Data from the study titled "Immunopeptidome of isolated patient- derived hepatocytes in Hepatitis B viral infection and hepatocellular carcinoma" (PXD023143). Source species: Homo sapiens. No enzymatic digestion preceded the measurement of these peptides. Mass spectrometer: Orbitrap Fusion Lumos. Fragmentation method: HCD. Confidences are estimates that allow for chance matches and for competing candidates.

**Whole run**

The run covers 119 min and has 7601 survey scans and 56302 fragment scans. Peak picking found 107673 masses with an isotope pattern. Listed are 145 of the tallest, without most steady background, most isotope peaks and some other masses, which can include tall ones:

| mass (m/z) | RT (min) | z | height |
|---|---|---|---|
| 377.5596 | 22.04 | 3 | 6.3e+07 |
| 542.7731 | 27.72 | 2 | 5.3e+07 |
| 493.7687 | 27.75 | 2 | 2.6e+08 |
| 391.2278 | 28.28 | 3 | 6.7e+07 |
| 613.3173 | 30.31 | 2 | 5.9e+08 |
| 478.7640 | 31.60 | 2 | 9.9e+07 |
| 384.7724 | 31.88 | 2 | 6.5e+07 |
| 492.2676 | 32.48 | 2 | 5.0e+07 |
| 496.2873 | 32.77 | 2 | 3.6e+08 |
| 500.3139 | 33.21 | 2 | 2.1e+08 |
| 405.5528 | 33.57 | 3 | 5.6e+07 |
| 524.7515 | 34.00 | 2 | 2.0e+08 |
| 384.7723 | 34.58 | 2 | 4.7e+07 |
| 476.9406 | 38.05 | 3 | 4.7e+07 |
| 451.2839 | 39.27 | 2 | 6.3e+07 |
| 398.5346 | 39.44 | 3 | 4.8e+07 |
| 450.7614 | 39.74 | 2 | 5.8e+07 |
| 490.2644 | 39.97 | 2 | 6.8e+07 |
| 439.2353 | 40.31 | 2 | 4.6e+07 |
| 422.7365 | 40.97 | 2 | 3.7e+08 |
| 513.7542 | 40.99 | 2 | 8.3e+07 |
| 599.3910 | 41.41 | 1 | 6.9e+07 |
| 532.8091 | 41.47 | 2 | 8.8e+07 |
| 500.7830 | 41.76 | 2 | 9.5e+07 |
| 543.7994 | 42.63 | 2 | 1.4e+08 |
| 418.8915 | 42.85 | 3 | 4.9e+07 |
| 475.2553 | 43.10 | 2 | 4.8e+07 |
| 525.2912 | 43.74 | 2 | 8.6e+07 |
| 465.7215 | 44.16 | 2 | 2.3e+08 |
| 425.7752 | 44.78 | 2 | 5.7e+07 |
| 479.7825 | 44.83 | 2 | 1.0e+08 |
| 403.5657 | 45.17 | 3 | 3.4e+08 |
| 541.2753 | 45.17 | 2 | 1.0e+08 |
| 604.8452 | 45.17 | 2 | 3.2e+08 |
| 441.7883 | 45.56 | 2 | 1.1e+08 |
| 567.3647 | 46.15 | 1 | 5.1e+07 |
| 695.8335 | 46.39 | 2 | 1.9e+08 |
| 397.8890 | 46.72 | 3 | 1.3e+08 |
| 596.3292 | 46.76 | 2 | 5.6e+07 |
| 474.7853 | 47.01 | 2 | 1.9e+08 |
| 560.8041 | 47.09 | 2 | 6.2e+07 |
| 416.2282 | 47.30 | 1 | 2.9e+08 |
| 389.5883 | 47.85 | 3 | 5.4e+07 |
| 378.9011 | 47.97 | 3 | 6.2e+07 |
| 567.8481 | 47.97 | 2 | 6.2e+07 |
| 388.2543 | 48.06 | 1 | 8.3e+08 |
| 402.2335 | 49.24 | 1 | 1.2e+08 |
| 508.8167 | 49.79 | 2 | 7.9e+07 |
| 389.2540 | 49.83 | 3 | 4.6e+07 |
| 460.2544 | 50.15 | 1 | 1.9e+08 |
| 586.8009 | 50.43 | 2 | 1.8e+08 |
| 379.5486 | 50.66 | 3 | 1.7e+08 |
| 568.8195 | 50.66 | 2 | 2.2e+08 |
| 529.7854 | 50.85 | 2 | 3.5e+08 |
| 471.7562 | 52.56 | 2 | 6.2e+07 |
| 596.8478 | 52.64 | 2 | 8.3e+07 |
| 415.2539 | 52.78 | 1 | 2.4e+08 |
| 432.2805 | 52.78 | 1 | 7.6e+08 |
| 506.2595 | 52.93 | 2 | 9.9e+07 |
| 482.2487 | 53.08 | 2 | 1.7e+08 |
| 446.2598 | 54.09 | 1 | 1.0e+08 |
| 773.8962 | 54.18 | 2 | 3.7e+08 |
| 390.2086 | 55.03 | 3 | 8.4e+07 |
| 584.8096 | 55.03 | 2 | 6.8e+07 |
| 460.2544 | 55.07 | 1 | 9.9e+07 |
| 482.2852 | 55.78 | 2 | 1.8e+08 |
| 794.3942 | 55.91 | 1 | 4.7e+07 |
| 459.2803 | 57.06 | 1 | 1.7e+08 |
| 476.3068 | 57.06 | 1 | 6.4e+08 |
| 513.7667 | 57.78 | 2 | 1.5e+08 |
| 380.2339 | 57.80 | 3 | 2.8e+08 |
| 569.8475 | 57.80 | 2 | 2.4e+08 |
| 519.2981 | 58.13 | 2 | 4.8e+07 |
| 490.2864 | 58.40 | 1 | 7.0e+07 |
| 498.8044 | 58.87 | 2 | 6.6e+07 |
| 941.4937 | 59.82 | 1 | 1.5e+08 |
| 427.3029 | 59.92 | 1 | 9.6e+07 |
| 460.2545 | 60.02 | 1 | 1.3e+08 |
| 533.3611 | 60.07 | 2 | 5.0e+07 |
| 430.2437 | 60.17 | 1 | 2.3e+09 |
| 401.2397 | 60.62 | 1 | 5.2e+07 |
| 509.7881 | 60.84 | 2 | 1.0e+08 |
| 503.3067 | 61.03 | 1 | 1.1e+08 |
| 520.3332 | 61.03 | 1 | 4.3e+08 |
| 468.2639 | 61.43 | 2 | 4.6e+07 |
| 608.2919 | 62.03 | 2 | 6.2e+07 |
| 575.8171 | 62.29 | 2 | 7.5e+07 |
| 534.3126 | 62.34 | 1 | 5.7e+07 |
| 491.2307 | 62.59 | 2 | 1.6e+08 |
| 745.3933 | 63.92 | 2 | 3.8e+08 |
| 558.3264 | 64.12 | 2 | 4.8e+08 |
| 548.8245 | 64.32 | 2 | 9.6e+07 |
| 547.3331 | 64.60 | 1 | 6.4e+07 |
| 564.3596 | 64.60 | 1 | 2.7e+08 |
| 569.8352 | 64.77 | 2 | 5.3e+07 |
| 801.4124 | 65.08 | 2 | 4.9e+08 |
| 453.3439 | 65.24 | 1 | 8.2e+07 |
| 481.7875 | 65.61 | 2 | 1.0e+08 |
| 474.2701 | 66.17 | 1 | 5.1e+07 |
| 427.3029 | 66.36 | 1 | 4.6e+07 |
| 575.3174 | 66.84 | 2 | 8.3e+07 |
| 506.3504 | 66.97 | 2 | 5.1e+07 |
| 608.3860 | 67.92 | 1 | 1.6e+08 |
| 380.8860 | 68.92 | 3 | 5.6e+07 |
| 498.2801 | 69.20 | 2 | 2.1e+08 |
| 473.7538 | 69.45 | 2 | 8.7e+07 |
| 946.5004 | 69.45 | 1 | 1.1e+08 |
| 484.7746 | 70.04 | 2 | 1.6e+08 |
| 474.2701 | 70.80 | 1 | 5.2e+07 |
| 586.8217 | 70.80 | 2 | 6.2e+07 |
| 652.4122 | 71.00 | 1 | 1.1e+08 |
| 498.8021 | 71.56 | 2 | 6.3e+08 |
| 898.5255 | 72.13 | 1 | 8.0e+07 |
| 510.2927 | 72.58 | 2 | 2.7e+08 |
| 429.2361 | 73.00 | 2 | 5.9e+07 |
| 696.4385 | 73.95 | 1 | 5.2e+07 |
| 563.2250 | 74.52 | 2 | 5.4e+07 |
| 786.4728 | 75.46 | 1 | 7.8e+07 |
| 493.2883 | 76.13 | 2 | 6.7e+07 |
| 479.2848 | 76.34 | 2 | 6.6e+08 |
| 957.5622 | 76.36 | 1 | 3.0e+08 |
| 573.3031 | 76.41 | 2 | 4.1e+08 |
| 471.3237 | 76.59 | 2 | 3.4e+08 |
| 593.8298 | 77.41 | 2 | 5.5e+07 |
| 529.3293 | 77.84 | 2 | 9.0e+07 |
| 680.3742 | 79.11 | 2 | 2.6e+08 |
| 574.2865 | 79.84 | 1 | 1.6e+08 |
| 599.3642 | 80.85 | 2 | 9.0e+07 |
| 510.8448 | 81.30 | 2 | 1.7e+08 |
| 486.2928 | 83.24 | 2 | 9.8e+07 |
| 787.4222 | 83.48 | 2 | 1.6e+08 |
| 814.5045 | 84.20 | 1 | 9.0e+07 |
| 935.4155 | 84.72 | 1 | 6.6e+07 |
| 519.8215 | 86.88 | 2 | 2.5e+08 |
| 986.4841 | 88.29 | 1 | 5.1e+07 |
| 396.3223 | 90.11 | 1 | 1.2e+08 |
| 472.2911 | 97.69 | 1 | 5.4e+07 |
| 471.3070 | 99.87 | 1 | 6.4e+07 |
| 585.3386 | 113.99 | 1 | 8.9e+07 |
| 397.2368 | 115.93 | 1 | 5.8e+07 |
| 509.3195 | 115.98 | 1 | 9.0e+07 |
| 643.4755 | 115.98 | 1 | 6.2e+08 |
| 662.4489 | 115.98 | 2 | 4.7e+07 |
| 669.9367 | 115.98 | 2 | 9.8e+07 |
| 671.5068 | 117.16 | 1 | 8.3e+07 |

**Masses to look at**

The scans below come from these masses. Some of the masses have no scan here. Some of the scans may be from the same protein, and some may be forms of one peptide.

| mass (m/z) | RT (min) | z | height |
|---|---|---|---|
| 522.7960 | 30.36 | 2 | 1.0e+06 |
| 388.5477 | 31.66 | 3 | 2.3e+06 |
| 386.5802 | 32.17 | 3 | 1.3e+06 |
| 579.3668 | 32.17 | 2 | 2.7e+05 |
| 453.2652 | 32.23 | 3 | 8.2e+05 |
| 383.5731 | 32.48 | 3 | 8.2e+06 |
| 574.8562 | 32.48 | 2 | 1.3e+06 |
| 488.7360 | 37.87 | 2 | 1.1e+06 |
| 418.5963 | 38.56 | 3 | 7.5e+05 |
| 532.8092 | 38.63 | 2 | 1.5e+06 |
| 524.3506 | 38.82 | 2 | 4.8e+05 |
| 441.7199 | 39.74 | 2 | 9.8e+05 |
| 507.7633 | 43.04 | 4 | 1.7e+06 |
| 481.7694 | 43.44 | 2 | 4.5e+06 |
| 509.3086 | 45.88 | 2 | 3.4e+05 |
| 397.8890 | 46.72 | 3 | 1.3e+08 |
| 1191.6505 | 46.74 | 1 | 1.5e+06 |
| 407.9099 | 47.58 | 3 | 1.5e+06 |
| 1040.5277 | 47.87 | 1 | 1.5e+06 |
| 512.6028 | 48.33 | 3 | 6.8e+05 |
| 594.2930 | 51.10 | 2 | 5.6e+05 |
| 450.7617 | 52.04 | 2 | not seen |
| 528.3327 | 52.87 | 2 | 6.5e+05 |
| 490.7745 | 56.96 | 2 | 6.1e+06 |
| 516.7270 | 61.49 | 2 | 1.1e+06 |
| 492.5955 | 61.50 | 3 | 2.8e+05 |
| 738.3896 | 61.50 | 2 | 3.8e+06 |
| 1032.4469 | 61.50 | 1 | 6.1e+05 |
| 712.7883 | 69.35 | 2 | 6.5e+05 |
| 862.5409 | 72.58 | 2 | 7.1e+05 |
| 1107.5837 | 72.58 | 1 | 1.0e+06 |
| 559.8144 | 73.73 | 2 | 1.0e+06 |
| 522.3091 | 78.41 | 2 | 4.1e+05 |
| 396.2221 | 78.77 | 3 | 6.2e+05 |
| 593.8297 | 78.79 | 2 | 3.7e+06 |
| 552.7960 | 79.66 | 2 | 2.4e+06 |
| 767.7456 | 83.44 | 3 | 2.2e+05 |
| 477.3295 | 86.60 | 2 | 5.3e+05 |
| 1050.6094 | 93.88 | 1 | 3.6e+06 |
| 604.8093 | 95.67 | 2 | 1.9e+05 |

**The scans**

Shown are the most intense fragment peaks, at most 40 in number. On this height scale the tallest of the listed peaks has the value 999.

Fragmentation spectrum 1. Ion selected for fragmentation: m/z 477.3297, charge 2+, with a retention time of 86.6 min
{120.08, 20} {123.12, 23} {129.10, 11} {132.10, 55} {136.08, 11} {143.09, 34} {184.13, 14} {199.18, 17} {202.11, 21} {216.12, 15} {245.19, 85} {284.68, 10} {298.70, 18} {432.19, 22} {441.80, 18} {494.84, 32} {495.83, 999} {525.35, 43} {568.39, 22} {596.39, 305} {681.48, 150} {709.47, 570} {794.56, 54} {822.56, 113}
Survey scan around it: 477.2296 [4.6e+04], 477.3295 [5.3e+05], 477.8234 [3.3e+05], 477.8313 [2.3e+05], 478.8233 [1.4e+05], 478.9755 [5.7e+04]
Peaks accounted for: no assignments
Candidates: unassigned

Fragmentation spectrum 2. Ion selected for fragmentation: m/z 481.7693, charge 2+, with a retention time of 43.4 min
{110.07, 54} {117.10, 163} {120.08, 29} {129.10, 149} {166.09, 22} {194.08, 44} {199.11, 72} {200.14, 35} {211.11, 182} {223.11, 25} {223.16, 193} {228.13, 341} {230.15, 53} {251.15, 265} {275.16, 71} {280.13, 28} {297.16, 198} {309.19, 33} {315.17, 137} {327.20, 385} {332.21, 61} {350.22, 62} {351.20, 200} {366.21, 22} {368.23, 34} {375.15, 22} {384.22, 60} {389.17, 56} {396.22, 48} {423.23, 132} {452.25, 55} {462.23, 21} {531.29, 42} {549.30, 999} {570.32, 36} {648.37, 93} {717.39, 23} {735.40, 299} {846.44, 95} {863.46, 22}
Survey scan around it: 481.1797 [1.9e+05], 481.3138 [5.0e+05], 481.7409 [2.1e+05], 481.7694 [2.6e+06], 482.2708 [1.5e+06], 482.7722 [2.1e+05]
Peaks accounted for: y1 166.09, y2 223.11, y3 351.20, y4 452.25, y5 549.30, y5++ 275.16, y6 648.37, y7 735.40, y8 863.46, b2 228.13, b3 315.17, y5-H2O 531.29, y7-H2O 717.39, y8-NH3 846.44, y8-H2O++ 423.23, b2-NH3 211.11, b3-H2O 297.16, b4-H2O 396.22, a2 200.14, PT internal 199.11, TK internal 230.15, PTK-H2O internal 309.19, PTK internal 327.20, PTKG internal 384.22, immonium F 120.08
Candidates:
#1 VQSVPTKGF	99%

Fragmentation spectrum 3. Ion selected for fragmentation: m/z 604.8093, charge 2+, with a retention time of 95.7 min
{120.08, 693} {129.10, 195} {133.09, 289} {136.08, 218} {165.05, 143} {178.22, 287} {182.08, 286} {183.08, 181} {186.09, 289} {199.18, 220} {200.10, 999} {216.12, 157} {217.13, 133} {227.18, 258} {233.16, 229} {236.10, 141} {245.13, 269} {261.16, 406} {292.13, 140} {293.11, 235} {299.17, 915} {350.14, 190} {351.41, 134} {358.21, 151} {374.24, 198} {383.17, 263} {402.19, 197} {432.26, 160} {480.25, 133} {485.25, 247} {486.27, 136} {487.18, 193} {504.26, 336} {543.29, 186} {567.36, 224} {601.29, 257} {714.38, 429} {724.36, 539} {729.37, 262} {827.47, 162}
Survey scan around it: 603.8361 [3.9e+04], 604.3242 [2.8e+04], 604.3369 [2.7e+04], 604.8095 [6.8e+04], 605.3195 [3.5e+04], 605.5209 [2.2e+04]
Peaks accounted for: y1 182.08, y4 480.25, y6 724.36, b2 200.10, b3 299.17, b4 485.25, b6 729.37, y2-H2O 292.13, y2-NH3 293.11, y3-NH3 350.14, b2-NH3 183.08, GQ internal 186.09, PF-CO internal 217.13, FL-CO internal 233.16, PF internal 245.13, FL internal 261.16, PFL internal 358.21, PFLGQ internal 543.29, immonium F 120.08, immonium Y 136.08
Candidates:
#1 AQVWPFLGQY	99%

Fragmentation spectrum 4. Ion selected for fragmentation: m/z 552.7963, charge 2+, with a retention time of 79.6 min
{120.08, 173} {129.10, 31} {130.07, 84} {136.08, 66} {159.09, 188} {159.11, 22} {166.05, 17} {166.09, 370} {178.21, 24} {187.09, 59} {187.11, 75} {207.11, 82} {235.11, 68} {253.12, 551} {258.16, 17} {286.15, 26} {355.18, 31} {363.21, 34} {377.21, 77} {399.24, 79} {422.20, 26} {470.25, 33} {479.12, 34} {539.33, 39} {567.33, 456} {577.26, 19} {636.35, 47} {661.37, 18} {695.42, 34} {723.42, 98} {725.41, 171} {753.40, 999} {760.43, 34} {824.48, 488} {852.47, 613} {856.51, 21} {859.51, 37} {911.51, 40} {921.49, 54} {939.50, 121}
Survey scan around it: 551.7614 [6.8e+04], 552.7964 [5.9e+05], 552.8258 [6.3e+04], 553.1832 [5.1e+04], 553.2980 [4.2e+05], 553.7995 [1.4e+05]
Peaks accounted for: y1 166.09, y2 253.12, b2 286.15, b3 399.24, b5 567.33, b6 753.40, b6++ 377.21, b7 852.47, b8 939.50, b8++ 470.25, y2-H2O 235.11, b8-H2O 921.49, a5 539.33, a6 725.41, a7 824.48, a8 911.51, VS-CO internal 159.11, VS internal 187.11, PAW internal 355.18, immonium F 120.08, immonium W 159.09
Candidates:
#1 RELPAWVSF	99%

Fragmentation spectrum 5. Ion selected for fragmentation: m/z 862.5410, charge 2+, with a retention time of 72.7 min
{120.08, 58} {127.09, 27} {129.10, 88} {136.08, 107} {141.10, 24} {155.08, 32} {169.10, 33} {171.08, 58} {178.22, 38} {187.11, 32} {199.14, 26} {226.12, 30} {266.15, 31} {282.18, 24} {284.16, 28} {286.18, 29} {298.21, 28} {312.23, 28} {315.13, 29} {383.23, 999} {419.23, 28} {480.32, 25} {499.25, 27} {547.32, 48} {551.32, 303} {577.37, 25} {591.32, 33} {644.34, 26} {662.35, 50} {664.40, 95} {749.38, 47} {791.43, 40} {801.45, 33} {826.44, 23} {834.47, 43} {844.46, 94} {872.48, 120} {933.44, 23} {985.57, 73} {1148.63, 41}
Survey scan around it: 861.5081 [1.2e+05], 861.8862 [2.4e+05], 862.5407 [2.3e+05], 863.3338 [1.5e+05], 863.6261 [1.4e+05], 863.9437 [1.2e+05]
Peaks accounted for: no assignments
Candidates: unknown

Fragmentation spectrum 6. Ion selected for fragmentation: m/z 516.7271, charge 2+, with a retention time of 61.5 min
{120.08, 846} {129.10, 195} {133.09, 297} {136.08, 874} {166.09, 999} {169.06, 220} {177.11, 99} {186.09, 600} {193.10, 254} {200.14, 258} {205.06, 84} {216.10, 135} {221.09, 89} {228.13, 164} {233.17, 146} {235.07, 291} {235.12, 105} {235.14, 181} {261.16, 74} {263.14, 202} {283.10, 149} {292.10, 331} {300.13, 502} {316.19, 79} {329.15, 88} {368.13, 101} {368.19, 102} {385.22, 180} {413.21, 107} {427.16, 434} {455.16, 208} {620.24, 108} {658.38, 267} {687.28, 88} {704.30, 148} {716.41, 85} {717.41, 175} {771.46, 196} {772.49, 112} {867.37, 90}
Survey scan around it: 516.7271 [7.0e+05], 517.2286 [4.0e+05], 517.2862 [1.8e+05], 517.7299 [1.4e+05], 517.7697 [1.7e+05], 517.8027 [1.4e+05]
Peaks accounted for: y1 166.09, y2 329.15, y5 620.24, b2 186.09, b3 300.13, b4 413.21, b7 704.30, b8 867.37, b2-NH3 169.06, b3-NH3 283.10, b7-NH3 687.28, a4 385.22, GY-CO internal 193.10, NI-CO internal 200.14, M[Oxidation]G internal 205.06, GY internal 221.09, NI internal 228.13, SM[Oxidation] internal 235.07, SM[Oxidation]G internal 292.10, M[Oxidation]GY internal 368.13, SM[Oxidation]GY internal 455.16, immonium F 120.08, immonium Y 136.08
Candidates:
#1 GQNISM[Oxidation]GYF	99%

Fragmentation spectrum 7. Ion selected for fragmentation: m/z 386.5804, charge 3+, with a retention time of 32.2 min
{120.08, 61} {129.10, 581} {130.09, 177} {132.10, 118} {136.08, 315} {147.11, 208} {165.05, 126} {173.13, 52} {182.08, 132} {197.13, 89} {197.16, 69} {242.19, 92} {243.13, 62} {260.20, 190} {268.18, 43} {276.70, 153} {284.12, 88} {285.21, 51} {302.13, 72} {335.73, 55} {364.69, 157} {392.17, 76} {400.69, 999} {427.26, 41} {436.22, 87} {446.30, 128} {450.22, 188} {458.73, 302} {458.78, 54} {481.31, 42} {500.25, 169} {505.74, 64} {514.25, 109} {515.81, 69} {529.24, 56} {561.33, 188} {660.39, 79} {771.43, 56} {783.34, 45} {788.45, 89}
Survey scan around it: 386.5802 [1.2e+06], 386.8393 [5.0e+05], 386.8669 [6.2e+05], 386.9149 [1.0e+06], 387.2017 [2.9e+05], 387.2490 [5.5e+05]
Peaks accounted for: y1 147.11, y2 260.20, y4 446.30, y5 561.33, y6 660.39, y7 788.45, y8++ 458.78, b2 242.19, y1-H2O 129.10, y1-NH3 130.09, y7-NH3 771.43, b4-NH3 481.31, VDS-H2O internal 284.12, VDS internal 302.13
Candidates:
#1 KIKQVDSVLK	99%

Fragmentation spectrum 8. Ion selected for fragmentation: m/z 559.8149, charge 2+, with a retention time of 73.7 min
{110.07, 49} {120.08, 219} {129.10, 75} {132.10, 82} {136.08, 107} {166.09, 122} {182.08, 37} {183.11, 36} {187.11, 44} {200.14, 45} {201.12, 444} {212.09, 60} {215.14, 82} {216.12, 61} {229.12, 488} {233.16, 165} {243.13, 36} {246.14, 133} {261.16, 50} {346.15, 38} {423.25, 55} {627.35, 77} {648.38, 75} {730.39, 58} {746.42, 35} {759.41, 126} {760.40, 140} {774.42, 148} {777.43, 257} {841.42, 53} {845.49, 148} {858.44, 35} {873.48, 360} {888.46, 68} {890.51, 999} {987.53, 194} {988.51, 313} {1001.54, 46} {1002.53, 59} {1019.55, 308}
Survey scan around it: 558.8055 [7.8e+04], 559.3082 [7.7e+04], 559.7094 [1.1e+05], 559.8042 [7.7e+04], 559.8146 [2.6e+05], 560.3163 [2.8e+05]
Peaks accounted for: y1 132.10, y2 246.14, y5 648.38, y6 777.43, y7 890.51, y8 1019.55, b2 229.12, b5 627.35, b6 774.42, b7 873.48, b8 987.53, y6-H2O 759.41, y6-NH3 760.40, y8-H2O 1001.54, y8-NH3 1002.53, a2 201.12, a6 746.42, a7 845.49, EL-CO internal 215.14, EL internal 243.13, immonium F 120.08
Candidates:
#1 VELERFVNL	99%

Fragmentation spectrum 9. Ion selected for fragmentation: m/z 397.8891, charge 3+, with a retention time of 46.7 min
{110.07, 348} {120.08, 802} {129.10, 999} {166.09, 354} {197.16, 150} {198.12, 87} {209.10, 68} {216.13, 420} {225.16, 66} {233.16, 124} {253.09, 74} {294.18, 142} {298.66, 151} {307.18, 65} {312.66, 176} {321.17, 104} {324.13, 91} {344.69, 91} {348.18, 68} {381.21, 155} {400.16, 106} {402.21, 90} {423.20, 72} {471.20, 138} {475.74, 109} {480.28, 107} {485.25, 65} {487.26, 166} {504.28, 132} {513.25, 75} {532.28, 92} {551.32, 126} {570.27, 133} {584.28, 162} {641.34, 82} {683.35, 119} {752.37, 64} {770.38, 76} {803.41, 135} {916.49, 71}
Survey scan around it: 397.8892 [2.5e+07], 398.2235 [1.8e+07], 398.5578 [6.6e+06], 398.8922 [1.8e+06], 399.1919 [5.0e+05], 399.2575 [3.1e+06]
Peaks accounted for: y1 166.09, y2 294.18, y3 381.21, y4 480.28, y5 551.32, y6++ 344.69, y7 803.41, y7++ 402.21, y8++ 475.74, y9++ 532.28, b4 504.28, b5 641.34, b5++ 321.17, b2-NH3 225.16, b4-NH3 487.26, b5-NH3++ 312.66, b6-NH3++ 348.18, SK-H2O internal 198.12, HA internal 209.10, SK internal 216.13, DH internal 253.09, DHA internal 324.13, FDH internal 400.16, DHAV internal 423.20, FDHA internal 471.20, LFDH internal 513.25, immonium H 110.07, immonium F 120.08
Candidates:
#1 KLFDHAVSKF	99%

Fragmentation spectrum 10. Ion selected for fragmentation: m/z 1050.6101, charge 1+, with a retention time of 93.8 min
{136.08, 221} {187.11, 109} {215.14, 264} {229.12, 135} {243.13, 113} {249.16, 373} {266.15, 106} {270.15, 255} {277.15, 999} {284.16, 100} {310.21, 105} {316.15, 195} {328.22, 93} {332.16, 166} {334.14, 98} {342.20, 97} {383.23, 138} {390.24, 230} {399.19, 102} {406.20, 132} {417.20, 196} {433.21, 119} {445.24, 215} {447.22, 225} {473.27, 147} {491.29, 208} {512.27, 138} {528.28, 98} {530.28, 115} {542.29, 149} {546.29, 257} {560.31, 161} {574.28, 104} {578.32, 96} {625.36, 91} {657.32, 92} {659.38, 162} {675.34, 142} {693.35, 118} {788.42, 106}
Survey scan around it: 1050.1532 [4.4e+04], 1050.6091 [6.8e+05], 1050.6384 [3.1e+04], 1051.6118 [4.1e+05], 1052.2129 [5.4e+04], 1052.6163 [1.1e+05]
Peaks accounted for: b2 277.15, b3 390.24, b4 491.29, b5 578.32, b4-H2O 473.27, b5-H2O 560.31, b6-H2O 659.38, b7-H2O 788.42, a2 249.16, LIT-H2O internal 310.21, SVE internal 316.15, LIT internal 328.22, VEL internal 342.20, TSVE internal 417.20, immonium Y 136.08
Candidates:
#1 YLITSVELL	98%

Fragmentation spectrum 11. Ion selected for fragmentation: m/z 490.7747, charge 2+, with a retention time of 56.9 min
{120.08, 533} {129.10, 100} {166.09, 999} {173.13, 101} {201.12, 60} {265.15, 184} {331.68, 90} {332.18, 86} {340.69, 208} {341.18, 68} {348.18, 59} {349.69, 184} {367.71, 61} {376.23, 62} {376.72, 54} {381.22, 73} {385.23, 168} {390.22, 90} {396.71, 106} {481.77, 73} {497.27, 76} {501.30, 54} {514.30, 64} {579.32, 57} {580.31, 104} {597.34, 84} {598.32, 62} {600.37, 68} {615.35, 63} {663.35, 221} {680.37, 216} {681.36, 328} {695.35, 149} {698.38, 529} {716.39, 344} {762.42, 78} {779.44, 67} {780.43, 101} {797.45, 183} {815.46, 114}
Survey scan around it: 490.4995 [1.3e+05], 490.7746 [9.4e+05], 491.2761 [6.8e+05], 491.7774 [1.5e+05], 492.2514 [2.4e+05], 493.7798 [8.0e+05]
Peaks accounted for: y1 166.09, y2 265.15, b5 514.30, b6 615.35, b7 716.39, b8 815.46, b5-NH3 497.27, b6-H2O 597.34, b6-NH3 598.32, b7-H2O 698.38, b7-H2O++ 349.69, b8-H2O 797.45, p-H2O++ 481.77, TV-CO internal 173.13, TV internal 201.12, immonium F 120.08
Candidates:
#1 QSKGLTTVF	99%

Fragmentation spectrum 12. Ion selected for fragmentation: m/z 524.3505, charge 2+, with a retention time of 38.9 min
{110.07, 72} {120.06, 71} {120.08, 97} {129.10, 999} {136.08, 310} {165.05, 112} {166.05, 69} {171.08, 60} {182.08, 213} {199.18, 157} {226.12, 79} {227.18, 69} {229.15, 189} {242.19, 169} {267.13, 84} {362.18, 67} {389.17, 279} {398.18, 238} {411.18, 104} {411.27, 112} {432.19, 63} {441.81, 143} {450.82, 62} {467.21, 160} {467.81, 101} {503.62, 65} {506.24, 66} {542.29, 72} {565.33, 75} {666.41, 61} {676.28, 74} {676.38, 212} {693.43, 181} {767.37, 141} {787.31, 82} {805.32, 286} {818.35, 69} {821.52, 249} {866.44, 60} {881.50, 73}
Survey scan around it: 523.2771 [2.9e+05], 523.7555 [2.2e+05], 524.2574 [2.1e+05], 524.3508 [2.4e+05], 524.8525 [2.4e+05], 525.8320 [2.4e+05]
Peaks accounted for: y2 267.13, y5 565.33, y6 693.43, y7 821.52, y7++ 411.27, y8++ 467.81, b2 227.18, b4++ 242.19, b8++ 441.81, a2 199.18, immonium F 120.08
Candidates:
#1 ILKKGKLTF	99%

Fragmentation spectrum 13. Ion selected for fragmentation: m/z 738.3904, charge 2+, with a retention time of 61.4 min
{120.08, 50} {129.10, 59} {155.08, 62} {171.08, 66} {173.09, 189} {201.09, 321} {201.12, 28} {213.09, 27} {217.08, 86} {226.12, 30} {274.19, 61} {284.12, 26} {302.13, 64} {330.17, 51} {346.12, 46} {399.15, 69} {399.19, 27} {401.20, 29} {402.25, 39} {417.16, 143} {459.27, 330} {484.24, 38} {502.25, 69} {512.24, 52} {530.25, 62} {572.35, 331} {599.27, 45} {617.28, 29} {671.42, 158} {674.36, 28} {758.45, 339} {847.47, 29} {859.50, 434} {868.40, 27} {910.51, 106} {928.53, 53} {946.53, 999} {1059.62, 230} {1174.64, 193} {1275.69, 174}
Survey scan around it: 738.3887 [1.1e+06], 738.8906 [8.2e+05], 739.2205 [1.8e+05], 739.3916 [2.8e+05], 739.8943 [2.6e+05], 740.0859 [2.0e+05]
Peaks accounted for: y2 274.19, y3 402.25, y4 459.27, y5 572.35, y6 671.42, y7 758.45, y8 859.50, y9 946.53, y10 1059.62, y11 1174.64, y12 1275.69, b2 201.09, b3 302.13, b4 417.16, b5 530.25, b6 617.28, y9-H2O 928.53, b3-H2O 284.12, b4-H2O 399.15, b5-H2O 512.24, b6-H2O 599.27, a2 173.09, a5 502.25, LS internal 201.12, TD internal 217.08, TDL internal 330.17, ETD internal 346.12
Candidates:
#1 AETDLSTSVLGQRV	99%

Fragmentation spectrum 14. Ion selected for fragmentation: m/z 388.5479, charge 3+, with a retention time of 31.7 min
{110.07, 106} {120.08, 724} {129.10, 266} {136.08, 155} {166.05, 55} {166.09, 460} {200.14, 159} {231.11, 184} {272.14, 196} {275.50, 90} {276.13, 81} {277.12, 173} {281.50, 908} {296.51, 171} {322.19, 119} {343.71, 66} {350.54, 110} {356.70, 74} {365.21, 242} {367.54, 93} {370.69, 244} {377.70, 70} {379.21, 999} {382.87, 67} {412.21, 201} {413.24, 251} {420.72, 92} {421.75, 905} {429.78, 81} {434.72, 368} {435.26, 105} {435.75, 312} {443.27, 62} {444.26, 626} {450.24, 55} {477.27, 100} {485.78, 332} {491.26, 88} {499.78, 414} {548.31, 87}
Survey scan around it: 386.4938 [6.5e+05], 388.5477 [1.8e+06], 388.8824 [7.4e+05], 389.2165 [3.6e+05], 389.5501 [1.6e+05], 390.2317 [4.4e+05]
Peaks accounted for: y1 166.09, b2 272.14, b5++ 322.19, b6++ 379.21, b7++ 435.75, b8++ 499.78, y2-H2O 276.13, y2-NH3 277.12, b6-NH3++ 370.69, b8-NH3++ 491.26, p-NH3+++ 382.87, immonium F 120.08
Candidates:
#1 RDKSRNIQF	99%

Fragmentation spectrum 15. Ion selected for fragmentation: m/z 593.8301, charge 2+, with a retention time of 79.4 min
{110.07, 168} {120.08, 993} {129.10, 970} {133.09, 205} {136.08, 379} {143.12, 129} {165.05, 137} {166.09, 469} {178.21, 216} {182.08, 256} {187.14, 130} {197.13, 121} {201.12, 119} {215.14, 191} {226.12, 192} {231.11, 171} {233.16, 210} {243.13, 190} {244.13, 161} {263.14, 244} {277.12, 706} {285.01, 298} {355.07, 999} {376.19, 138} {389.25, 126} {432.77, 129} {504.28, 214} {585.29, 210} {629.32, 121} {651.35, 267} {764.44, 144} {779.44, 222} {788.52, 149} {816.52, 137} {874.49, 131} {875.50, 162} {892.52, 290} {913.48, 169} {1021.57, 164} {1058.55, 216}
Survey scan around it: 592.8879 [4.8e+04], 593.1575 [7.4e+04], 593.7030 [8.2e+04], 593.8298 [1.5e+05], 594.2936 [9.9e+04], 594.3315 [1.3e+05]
Peaks accounted for: y1 166.09, y8 1058.55, b2 244.13, b4 504.28, b6 779.44, b7 892.52, b8 1021.57, y2-H2O 277.12, b2-H2O 226.12, b7-NH3 875.50, DFI internal 376.19, FIK internal 389.25, immonium F 120.08
Candidates:
#1 KDFIKFIEF	99%

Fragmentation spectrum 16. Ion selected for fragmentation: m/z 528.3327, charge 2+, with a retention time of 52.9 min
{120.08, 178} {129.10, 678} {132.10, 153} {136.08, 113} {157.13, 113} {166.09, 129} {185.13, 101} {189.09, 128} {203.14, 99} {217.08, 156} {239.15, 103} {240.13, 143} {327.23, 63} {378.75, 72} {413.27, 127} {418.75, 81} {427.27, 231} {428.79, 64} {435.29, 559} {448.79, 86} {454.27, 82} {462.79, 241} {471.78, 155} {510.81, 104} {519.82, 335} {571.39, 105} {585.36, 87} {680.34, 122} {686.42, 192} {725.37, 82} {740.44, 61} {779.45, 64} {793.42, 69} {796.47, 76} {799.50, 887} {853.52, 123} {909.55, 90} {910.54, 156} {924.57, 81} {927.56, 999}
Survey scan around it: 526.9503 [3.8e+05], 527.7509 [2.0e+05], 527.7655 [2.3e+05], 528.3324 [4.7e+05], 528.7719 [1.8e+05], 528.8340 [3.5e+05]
Peaks accounted for: y1 132.10, y2 203.14, y5 571.39, y6 686.42, y7 799.50, y8 927.56, b6 740.44, b7 853.52, b7++ 427.27, b8 924.57, b8++ 462.79, y2-H2O 185.13, y8-H2O 909.55, y8-NH3 910.54, b2-H2O 239.15, b2-NH3 240.13, b7-NH3++ 418.75, b8-NH3++ 454.27, p-NH3++ 519.82
Candidates:
#1 KQIDRVLAL	99%

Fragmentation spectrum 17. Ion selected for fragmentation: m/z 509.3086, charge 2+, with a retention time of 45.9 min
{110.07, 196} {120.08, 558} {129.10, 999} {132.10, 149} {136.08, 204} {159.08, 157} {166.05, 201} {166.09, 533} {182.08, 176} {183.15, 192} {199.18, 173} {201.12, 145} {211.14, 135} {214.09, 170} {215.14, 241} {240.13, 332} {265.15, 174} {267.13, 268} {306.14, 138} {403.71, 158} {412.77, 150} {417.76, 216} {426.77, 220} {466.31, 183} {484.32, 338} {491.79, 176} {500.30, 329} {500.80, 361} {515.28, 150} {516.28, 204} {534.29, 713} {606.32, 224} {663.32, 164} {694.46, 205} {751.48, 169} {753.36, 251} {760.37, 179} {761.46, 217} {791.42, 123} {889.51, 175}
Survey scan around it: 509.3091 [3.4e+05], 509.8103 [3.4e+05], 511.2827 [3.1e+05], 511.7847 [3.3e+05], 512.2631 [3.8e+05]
Peaks accounted for: y1 166.09, y2 267.13, y5 534.29, y7 761.46, y8 889.51, b4 484.32, b6 694.46, b7 751.48, b8++ 426.77, y3-H2O 306.14, y5-H2O 516.28, b2-NH3 240.13, b4-H2O 466.31, b8-H2O++ 417.76, p-H2O++ 500.30, p-NH3++ 500.80, GT internal 159.08, PL-CO internal 183.15, PL internal 211.14, immonium F 120.08
Candidates:
#1 KQKVPLGTF	99%
Looks chimeric with: KEPPPGM[Oxidation]FV, charge 2, m/z 509.26; its peaks: y2 265.15, b6 606.32, y6 663.32, b7 753.36, y7 760.37

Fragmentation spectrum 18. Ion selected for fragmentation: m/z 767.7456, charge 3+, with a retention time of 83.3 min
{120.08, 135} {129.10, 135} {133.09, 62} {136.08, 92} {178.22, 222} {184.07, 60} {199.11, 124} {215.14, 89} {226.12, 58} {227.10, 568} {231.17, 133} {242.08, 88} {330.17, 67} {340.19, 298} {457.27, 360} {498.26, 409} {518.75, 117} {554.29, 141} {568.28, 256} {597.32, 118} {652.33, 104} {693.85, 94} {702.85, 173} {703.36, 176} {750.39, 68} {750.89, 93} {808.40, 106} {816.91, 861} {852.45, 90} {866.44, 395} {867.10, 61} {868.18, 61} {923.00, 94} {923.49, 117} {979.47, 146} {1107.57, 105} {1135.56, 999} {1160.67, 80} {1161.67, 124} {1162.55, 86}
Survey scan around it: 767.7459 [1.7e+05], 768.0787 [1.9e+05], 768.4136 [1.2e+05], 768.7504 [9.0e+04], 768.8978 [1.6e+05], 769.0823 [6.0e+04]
Peaks accounted for: y2 231.17, y4 457.27, b9 979.47, b10++ 518.75, b11 1135.56, b11++ 568.28, b13++ 652.33, b14++ 702.85, b16++ 816.91, b17++ 866.44, b2-H2O 184.07, b14-H2O++ 693.85, b15-H2O++ 750.39, b16-NH3++ 808.40, a11 1107.57, PE-CO internal 199.11, TI internal 215.14, PE internal 227.10, TID internal 330.17, LPE internal 340.19, PATID internal 498.26, PATIDV internal 597.32, b14++ 13C 703.36, b15-H2O++ 13C 750.89
Candidates:
#1 SNHGARQLDGVPATIDVLPEIV	90%

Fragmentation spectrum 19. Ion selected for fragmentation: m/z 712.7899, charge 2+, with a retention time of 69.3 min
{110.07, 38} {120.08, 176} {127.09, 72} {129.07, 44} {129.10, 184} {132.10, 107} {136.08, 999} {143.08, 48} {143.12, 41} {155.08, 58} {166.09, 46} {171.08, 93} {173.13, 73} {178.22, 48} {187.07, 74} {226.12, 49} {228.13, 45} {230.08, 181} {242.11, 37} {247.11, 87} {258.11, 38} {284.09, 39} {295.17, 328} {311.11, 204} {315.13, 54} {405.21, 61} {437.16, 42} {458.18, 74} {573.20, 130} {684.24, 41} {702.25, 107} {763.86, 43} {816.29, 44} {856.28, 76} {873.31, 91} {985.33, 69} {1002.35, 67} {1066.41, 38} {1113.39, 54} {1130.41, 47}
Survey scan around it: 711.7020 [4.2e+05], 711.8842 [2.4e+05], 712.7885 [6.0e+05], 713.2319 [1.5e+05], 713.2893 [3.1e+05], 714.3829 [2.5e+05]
Peaks accounted for: y1 132.10, y2 295.17, b2 311.11, b3 458.18, b4 573.20, b5 702.25, b6 816.29, b7 873.31, b8 1002.35, b9 1130.41, y3-H2O 405.21, b2-CH4SO 247.11, b5-H2O 684.24, b7-NH3 856.28, b8-NH3 985.33, b9-CH4SO 1066.41, b9-NH3 1113.39, GE internal 187.07, EQ internal 258.11, GEQ internal 315.13, immonium F 120.08, immonium Y 136.08
Candidates:
#1 YM[Oxidation]FDENGEQYL	99%

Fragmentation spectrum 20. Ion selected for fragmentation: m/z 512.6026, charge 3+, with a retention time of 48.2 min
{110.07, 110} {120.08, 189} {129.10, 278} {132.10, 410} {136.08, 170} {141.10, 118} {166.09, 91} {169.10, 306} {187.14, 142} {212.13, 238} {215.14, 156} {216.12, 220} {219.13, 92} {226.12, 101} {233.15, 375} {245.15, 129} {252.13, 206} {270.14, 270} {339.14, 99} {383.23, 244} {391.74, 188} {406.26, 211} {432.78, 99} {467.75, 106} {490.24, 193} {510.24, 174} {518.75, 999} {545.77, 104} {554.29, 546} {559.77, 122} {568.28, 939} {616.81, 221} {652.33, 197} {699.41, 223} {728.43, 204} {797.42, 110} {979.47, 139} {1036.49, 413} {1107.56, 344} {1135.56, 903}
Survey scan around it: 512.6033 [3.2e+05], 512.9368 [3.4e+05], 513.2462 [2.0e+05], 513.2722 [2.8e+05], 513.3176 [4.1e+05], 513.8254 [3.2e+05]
Compared with scan 18, this peptide measures about 765.43 Da lighter. Shared peaks include scan 18's b9, b10++, b11, b11++ and b13++.
Peaks accounted for: y1 132.10, y2 233.15, b3 339.14, b9 979.47, b9++ 490.24, b10 1036.49, b10++ 518.75, b11 1135.56, b11++ 568.28, b12++ 616.81, b13++ 652.33, y2-H2O 215.14, y4-H2O 383.23, b10-NH3++ 510.24, b11-NH3++ 559.77, a11 1107.56, PA-CO internal 141.10, PA internal 169.10, PAT-H2O internal 252.13, PAT internal 270.14, immonium H 110.07
Candidates:
#1 SNHGARQLDGVPATI	99%

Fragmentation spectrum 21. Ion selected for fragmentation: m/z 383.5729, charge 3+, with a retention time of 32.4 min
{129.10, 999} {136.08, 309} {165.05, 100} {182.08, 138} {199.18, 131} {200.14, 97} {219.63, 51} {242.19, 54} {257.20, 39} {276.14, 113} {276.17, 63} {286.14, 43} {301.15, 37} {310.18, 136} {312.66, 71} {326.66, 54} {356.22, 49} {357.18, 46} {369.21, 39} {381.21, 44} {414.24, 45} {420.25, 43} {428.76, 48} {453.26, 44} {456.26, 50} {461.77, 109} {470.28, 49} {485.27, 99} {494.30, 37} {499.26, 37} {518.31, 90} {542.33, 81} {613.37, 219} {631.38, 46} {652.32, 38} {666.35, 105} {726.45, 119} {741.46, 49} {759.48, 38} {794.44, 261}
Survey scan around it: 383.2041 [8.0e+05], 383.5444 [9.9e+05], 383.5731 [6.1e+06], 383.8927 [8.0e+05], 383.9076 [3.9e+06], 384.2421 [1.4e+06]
Peaks accounted for: y1 182.08, y2 310.18, y3 381.21, y4 494.30, y6 666.35, y7 794.44, y8++ 461.77, y9++ 518.31, b4++ 242.19, y8-NH3++ 453.26, a2 199.18, GDI internal 286.14, KGD internal 301.15, GDIA internal 357.18, KGDI internal 414.24, immonium Y 136.08
Candidates:
#1 ILKKGDIAKY	99%

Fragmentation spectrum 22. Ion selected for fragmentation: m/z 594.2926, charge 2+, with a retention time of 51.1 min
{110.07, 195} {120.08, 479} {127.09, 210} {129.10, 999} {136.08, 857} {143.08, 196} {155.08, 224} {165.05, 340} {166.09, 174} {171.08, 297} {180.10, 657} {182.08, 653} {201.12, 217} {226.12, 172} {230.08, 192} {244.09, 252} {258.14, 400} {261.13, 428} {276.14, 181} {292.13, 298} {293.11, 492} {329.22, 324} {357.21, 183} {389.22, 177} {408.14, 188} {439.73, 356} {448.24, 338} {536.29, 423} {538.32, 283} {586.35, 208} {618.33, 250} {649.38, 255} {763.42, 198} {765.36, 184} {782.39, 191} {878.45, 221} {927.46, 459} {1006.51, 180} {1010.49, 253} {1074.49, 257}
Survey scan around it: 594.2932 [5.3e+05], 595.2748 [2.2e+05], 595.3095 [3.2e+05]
Peaks accounted for: y1 182.08, y7 927.46, y8 1074.49, b2 261.13, b3 389.22, b4 536.29, b5 649.38, b6 763.42, b7 878.45, b7++ 439.73, b8 1006.51, y2-H2O 292.13, y2-NH3 293.11, y3-NH3 408.14, y8-CH4SO 1010.49, ND internal 230.08, DQ internal 244.09, M[Oxidation]K internal 276.14, immonium F 120.08, immonium Y 136.08
Candidates:
#1 IM[Oxidation]KFINDQY	99%

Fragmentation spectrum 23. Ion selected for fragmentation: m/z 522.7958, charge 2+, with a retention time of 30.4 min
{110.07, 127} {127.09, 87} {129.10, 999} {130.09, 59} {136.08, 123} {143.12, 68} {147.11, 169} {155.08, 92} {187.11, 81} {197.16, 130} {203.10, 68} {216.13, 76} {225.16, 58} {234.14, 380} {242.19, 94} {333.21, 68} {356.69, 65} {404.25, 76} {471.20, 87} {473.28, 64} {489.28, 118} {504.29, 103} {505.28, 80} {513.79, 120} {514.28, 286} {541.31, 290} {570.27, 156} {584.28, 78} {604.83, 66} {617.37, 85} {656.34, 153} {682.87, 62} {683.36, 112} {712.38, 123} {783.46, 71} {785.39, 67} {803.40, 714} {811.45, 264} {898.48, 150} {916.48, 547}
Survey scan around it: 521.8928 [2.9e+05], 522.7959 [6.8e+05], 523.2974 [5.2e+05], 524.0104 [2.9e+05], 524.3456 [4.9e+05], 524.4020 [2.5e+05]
Relative to scan 9, this peptide measures about 147.07 Da lighter. Recurring here: scan 9's b4. Shifted by that mass: that scan's y2 to 147.11 (y1 here), y3 to 234.14 (y2 here), y4 to 333.21 (y3 here), y5 to 404.25 (y4 here), y7 to 656.34 (y6 here).
Peaks accounted for: y1 147.11, y2 234.14, y3 333.21, y4 404.25, y5 541.31, y6 656.34, y7 803.40, y8 916.48, b2 242.19, b4 504.29, b6 712.38, b6++ 356.69, b7 811.45, b8 898.48, y1-H2O 129.10, y1-NH3 130.09, y2-H2O 216.13, y7-H2O 785.39, b2-NH3 225.16, a7 783.46, p-H2O++ 513.79, p-NH3++ 514.28, VS internal 187.11, FDHA internal 471.20, immonium H 110.07
Candidates:
#1 KLFDHAVSK	99%

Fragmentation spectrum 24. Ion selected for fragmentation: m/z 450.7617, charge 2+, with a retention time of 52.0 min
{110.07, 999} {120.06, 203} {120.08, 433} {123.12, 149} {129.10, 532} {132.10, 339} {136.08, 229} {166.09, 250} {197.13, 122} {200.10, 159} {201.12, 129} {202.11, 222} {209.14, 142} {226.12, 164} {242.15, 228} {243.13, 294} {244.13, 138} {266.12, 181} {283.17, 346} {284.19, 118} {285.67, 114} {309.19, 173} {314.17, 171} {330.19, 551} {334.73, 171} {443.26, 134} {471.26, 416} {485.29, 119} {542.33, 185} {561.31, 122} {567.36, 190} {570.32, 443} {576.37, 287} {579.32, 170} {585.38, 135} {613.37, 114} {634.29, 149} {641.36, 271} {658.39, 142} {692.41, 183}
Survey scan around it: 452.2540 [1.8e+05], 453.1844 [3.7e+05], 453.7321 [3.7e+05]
Peaks accounted for: y1 132.10, b2 244.13, b4 471.26, b5 570.32, b5++ 285.67, b6 641.36, y2-H2O 242.15, y2-NH3 243.13, y3-NH3 314.17, b2-H2O 226.12, a4 443.26, a5 542.33, a6 613.37
Candidates:
#1 KDNIVAQL	90%

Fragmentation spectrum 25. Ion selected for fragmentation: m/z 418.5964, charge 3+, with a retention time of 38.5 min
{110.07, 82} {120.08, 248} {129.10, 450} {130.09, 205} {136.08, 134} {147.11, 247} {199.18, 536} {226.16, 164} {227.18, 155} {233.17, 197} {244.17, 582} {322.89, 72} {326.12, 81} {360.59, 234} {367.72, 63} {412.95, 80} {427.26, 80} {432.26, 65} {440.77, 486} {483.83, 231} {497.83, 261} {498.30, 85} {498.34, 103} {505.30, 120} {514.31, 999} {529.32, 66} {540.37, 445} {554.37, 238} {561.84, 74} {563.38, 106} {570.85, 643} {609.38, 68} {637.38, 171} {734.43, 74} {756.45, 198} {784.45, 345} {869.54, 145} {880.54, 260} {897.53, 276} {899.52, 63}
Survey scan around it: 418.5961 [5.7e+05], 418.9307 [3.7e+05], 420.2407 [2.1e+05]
Peaks accounted for: y1 147.11, y2 244.17, y8 880.54, y8++ 440.77, y9++ 514.31, y10++ 570.85, b2 227.18, y1-H2O 129.10, y1-NH3 130.09, y2-H2O 226.16, y8-NH3++ 432.26, y9-H2O++ 505.30, y10-H2O++ 561.84, b5-H2O 609.38, a2 199.18, FPRK internal 529.32, PRKPSA internal 637.38, immonium F 120.08
Candidates:
#1 ILFPRKPSAPK	99%

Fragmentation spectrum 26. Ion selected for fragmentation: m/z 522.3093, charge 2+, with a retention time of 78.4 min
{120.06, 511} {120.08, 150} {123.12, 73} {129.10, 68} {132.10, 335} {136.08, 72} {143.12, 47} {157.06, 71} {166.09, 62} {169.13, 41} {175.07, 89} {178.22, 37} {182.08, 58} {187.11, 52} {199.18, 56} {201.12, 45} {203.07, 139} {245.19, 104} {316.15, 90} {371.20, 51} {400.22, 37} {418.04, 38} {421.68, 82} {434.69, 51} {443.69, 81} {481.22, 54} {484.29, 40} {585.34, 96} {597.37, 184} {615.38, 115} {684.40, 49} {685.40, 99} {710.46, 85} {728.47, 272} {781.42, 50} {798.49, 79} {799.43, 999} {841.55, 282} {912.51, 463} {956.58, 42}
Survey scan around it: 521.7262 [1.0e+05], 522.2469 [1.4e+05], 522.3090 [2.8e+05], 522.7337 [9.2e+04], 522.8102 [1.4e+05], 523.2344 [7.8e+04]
Peaks accounted for: y1 132.10, y2 245.19, y5 615.38, y6 728.47, y7 841.55, y8 956.58, b2 203.07, b3 316.15, b5 585.34, b6 684.40, b7 799.43, b7++ 400.22, b8 912.51, y5-H2O 597.37, y6-H2O 710.46, b7-H2O 781.42, a2 175.07, RVD internal 371.20, LRVD internal 484.29
Candidates:
#1 SDLLRVDII	99%

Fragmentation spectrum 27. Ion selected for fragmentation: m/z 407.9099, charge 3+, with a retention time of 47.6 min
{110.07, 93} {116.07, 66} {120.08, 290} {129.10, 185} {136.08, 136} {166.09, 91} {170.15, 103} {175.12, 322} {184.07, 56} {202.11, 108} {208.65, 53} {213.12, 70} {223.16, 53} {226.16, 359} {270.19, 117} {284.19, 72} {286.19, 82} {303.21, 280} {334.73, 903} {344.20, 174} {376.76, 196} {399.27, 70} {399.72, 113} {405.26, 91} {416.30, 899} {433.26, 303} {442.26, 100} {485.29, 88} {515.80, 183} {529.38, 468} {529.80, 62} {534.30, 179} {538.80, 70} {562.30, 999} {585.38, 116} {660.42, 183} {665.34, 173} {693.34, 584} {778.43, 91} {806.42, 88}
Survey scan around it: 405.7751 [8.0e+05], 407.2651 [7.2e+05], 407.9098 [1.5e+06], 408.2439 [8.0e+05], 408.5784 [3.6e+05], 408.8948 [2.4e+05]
Peaks accounted for: y1 175.12, y2 303.21, y3 416.30, y3++ 208.65, y4 529.38, y5 660.42, b2 270.19, b3 433.26, b4 562.30, b5 693.34, b6 806.42, y2-NH3 286.19, y3-NH3 399.27, a3 405.26, a4 534.30, a5 665.34, a6 778.43, immonium Y 136.08
Candidates:
#1 RLYEMILKR	99%

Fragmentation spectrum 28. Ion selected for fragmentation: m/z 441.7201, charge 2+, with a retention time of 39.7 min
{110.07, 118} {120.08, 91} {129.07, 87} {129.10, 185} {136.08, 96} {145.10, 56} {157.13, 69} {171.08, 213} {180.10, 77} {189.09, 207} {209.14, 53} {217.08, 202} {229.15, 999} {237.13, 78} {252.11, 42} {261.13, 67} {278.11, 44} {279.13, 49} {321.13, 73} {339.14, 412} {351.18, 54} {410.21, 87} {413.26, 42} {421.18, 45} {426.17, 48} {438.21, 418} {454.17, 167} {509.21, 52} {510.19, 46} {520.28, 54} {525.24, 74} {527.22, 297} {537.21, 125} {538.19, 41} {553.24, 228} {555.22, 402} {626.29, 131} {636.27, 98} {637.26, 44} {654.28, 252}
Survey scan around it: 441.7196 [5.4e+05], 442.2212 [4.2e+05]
Peaks accounted for: y2 229.15, b2 217.08, b5 555.22, b5++ 278.11, b6 654.28, b5-H2O 537.21, b5-NH3 538.19, b6-H2O 636.27, b6-NH3 637.26, a2 189.09, a5 527.22, a6 626.29, HV-CO internal 209.14, HV internal 237.13, NH internal 252.11, SNH-H2O internal 321.13, SNH internal 339.14, NHV internal 351.18, SNHV internal 438.21, DSNH internal 454.17, immonium H 110.07
Candidates:
#1 TDSNHVPL	90%

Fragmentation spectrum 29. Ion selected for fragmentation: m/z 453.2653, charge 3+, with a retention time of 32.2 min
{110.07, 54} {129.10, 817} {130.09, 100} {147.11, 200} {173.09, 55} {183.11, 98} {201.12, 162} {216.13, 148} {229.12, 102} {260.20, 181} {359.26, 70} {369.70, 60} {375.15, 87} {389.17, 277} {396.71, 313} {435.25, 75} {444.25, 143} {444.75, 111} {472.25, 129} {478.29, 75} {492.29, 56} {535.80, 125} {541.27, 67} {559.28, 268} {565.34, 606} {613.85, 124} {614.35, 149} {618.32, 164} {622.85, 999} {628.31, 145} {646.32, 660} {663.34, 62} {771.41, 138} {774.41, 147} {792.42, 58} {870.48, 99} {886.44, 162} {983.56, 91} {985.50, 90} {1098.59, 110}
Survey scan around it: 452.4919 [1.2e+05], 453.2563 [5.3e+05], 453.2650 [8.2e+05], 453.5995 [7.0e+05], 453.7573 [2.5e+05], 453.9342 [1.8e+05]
Peaks accounted for: y1 147.11, y2 260.20, y3 359.26, y11++ 565.34, y12++ 622.85, b2 229.12, b11 1098.59, y1-H2O 129.10, y1-NH3 130.09, y6-H2O 614.35, y12-H2O++ 613.85, a2 201.12
Candidates:
#1 LDGGVRKGTDVLK	90%

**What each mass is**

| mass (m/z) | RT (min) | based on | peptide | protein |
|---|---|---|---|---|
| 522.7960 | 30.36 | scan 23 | KLFDHAVSK | ACSL4 |
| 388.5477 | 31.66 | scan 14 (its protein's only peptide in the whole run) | RDKSRNIQF | CAB39 (rests on one peptide) |
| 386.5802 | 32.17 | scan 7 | KIKQVDSVLK | SYNE2 |
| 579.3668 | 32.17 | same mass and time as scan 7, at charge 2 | KIKQVDSVLK | SYNE2 |
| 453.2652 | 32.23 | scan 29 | LDGGVRKGTDVLK | HAO1 |
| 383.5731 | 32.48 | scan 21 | ILKKGDIAKY | ESPN |
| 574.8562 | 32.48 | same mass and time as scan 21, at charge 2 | ILKKGDIAKY | ESPN |
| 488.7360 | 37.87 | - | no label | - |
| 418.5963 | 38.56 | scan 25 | ILFPRKPSAPK | RPL13 |
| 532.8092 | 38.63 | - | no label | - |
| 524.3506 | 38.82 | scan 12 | ILKKGKLTF | SYNE2 |
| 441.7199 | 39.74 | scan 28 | TDSNHVPL | FBXO33 |
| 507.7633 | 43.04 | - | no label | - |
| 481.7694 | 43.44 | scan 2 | VQSVPTKGF | ARL4D |
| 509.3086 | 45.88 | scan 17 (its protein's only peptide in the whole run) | KQKVPLGTF | MORC2 (rests on one peptide) |
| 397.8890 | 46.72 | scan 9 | KLFDHAVSKF | ACSL4 |
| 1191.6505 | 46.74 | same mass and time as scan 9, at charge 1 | KLFDHAVSKF | ACSL4 |
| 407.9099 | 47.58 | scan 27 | RLYEMILKR | ARL4D |
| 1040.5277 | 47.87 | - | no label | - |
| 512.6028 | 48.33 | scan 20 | SNHGARQLDGVPATI | HAO1 |
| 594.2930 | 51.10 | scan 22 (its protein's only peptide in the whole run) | IM[Oxidation]KFINDQY | SEPTIN9 (rests on one peptide) |
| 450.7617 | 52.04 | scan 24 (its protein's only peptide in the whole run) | KDNIVAQL | IRF6 (rests on one peptide) |
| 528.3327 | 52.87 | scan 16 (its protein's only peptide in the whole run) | KQIDRVLAL | HKDC1 (rests on one peptide) |
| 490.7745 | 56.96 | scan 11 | QSKGLTTVF | ESPN |
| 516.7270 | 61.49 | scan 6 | GQNISM[Oxidation]GYF | ACSL4 |
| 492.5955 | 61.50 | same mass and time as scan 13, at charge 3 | AETDLSTSVLGQRV | HAO1 |
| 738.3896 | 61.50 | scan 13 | AETDLSTSVLGQRV | HAO1 |
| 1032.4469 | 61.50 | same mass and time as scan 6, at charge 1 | GQNISM[Oxidation]GYF | ACSL4 |
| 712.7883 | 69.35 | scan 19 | YM[Oxidation]FDENGEQYL | ETNPPL |
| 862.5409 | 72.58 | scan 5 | no label | - |
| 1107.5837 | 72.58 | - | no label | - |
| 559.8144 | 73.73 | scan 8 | VELERFVNL | FBXO33 |
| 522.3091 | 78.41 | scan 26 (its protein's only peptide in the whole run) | SDLLRVDII | GALM (rests on one peptide) |
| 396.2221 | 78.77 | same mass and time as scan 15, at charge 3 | KDFIKFIEF | SYNE2 |
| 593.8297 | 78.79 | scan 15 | KDFIKFIEF | SYNE2 |
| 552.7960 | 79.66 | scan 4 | RELPAWVSF | ESYT1 |
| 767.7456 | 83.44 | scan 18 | SNHGARQLDGVPATIDVLPEIV | HAO1 |
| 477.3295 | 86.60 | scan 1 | no label | - |
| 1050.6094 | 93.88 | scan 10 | YLITSVELL | ACSL4 |
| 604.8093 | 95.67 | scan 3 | AQVWPFLGQY | ESYT1 |

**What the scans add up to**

- Scans 2 and 27: 2 peptides of ADP-ribosylation factor-like protein 4D (ARL4D, P49703). These scans cover residues 47-55 and 182-190 of its 201 residues.
- Scans 3 and 4: 2 peptides of Extended synaptotagmin-1 (ESYT1, Q9BSJ8). These scans cover residues 125-133 and 147-156 of its 1104 residues.
- Scans 6, 9, 10 and 23: 4 peptides of Long-chain-fatty-acid--CoA ligase 4 (ACSL4, O60488). These scans cover residues 81-90, 200-208 and 523-531 of its 711 residues.
- Scans 7, 12 and 15: 3 peptides of Nesprin-2 (SYNE2, Q8WXH0). These scans cover residues 1890-1899, 3627-3635 and 4396-4404 of its 6885 residues.
- Scans 8 and 28: 2 peptides of F-box only protein 33 (FBXO33, Q7Z6M2). These scans cover residues 300-308 and 327-334 of its 555 residues.
- Scans 11 and 21: 2 peptides of Espin (ESPN, B1AK53). These scans cover residues 670-678 and 845-854 of its 854 residues.
- Scans 13, 18, 20 and 29: 4 peptides of 2-Hydroxyacid oxidase 1 (HAO1, Q9UJM8). These scans cover residues 58-71, 258-279 and 290-302 of its 370 residues.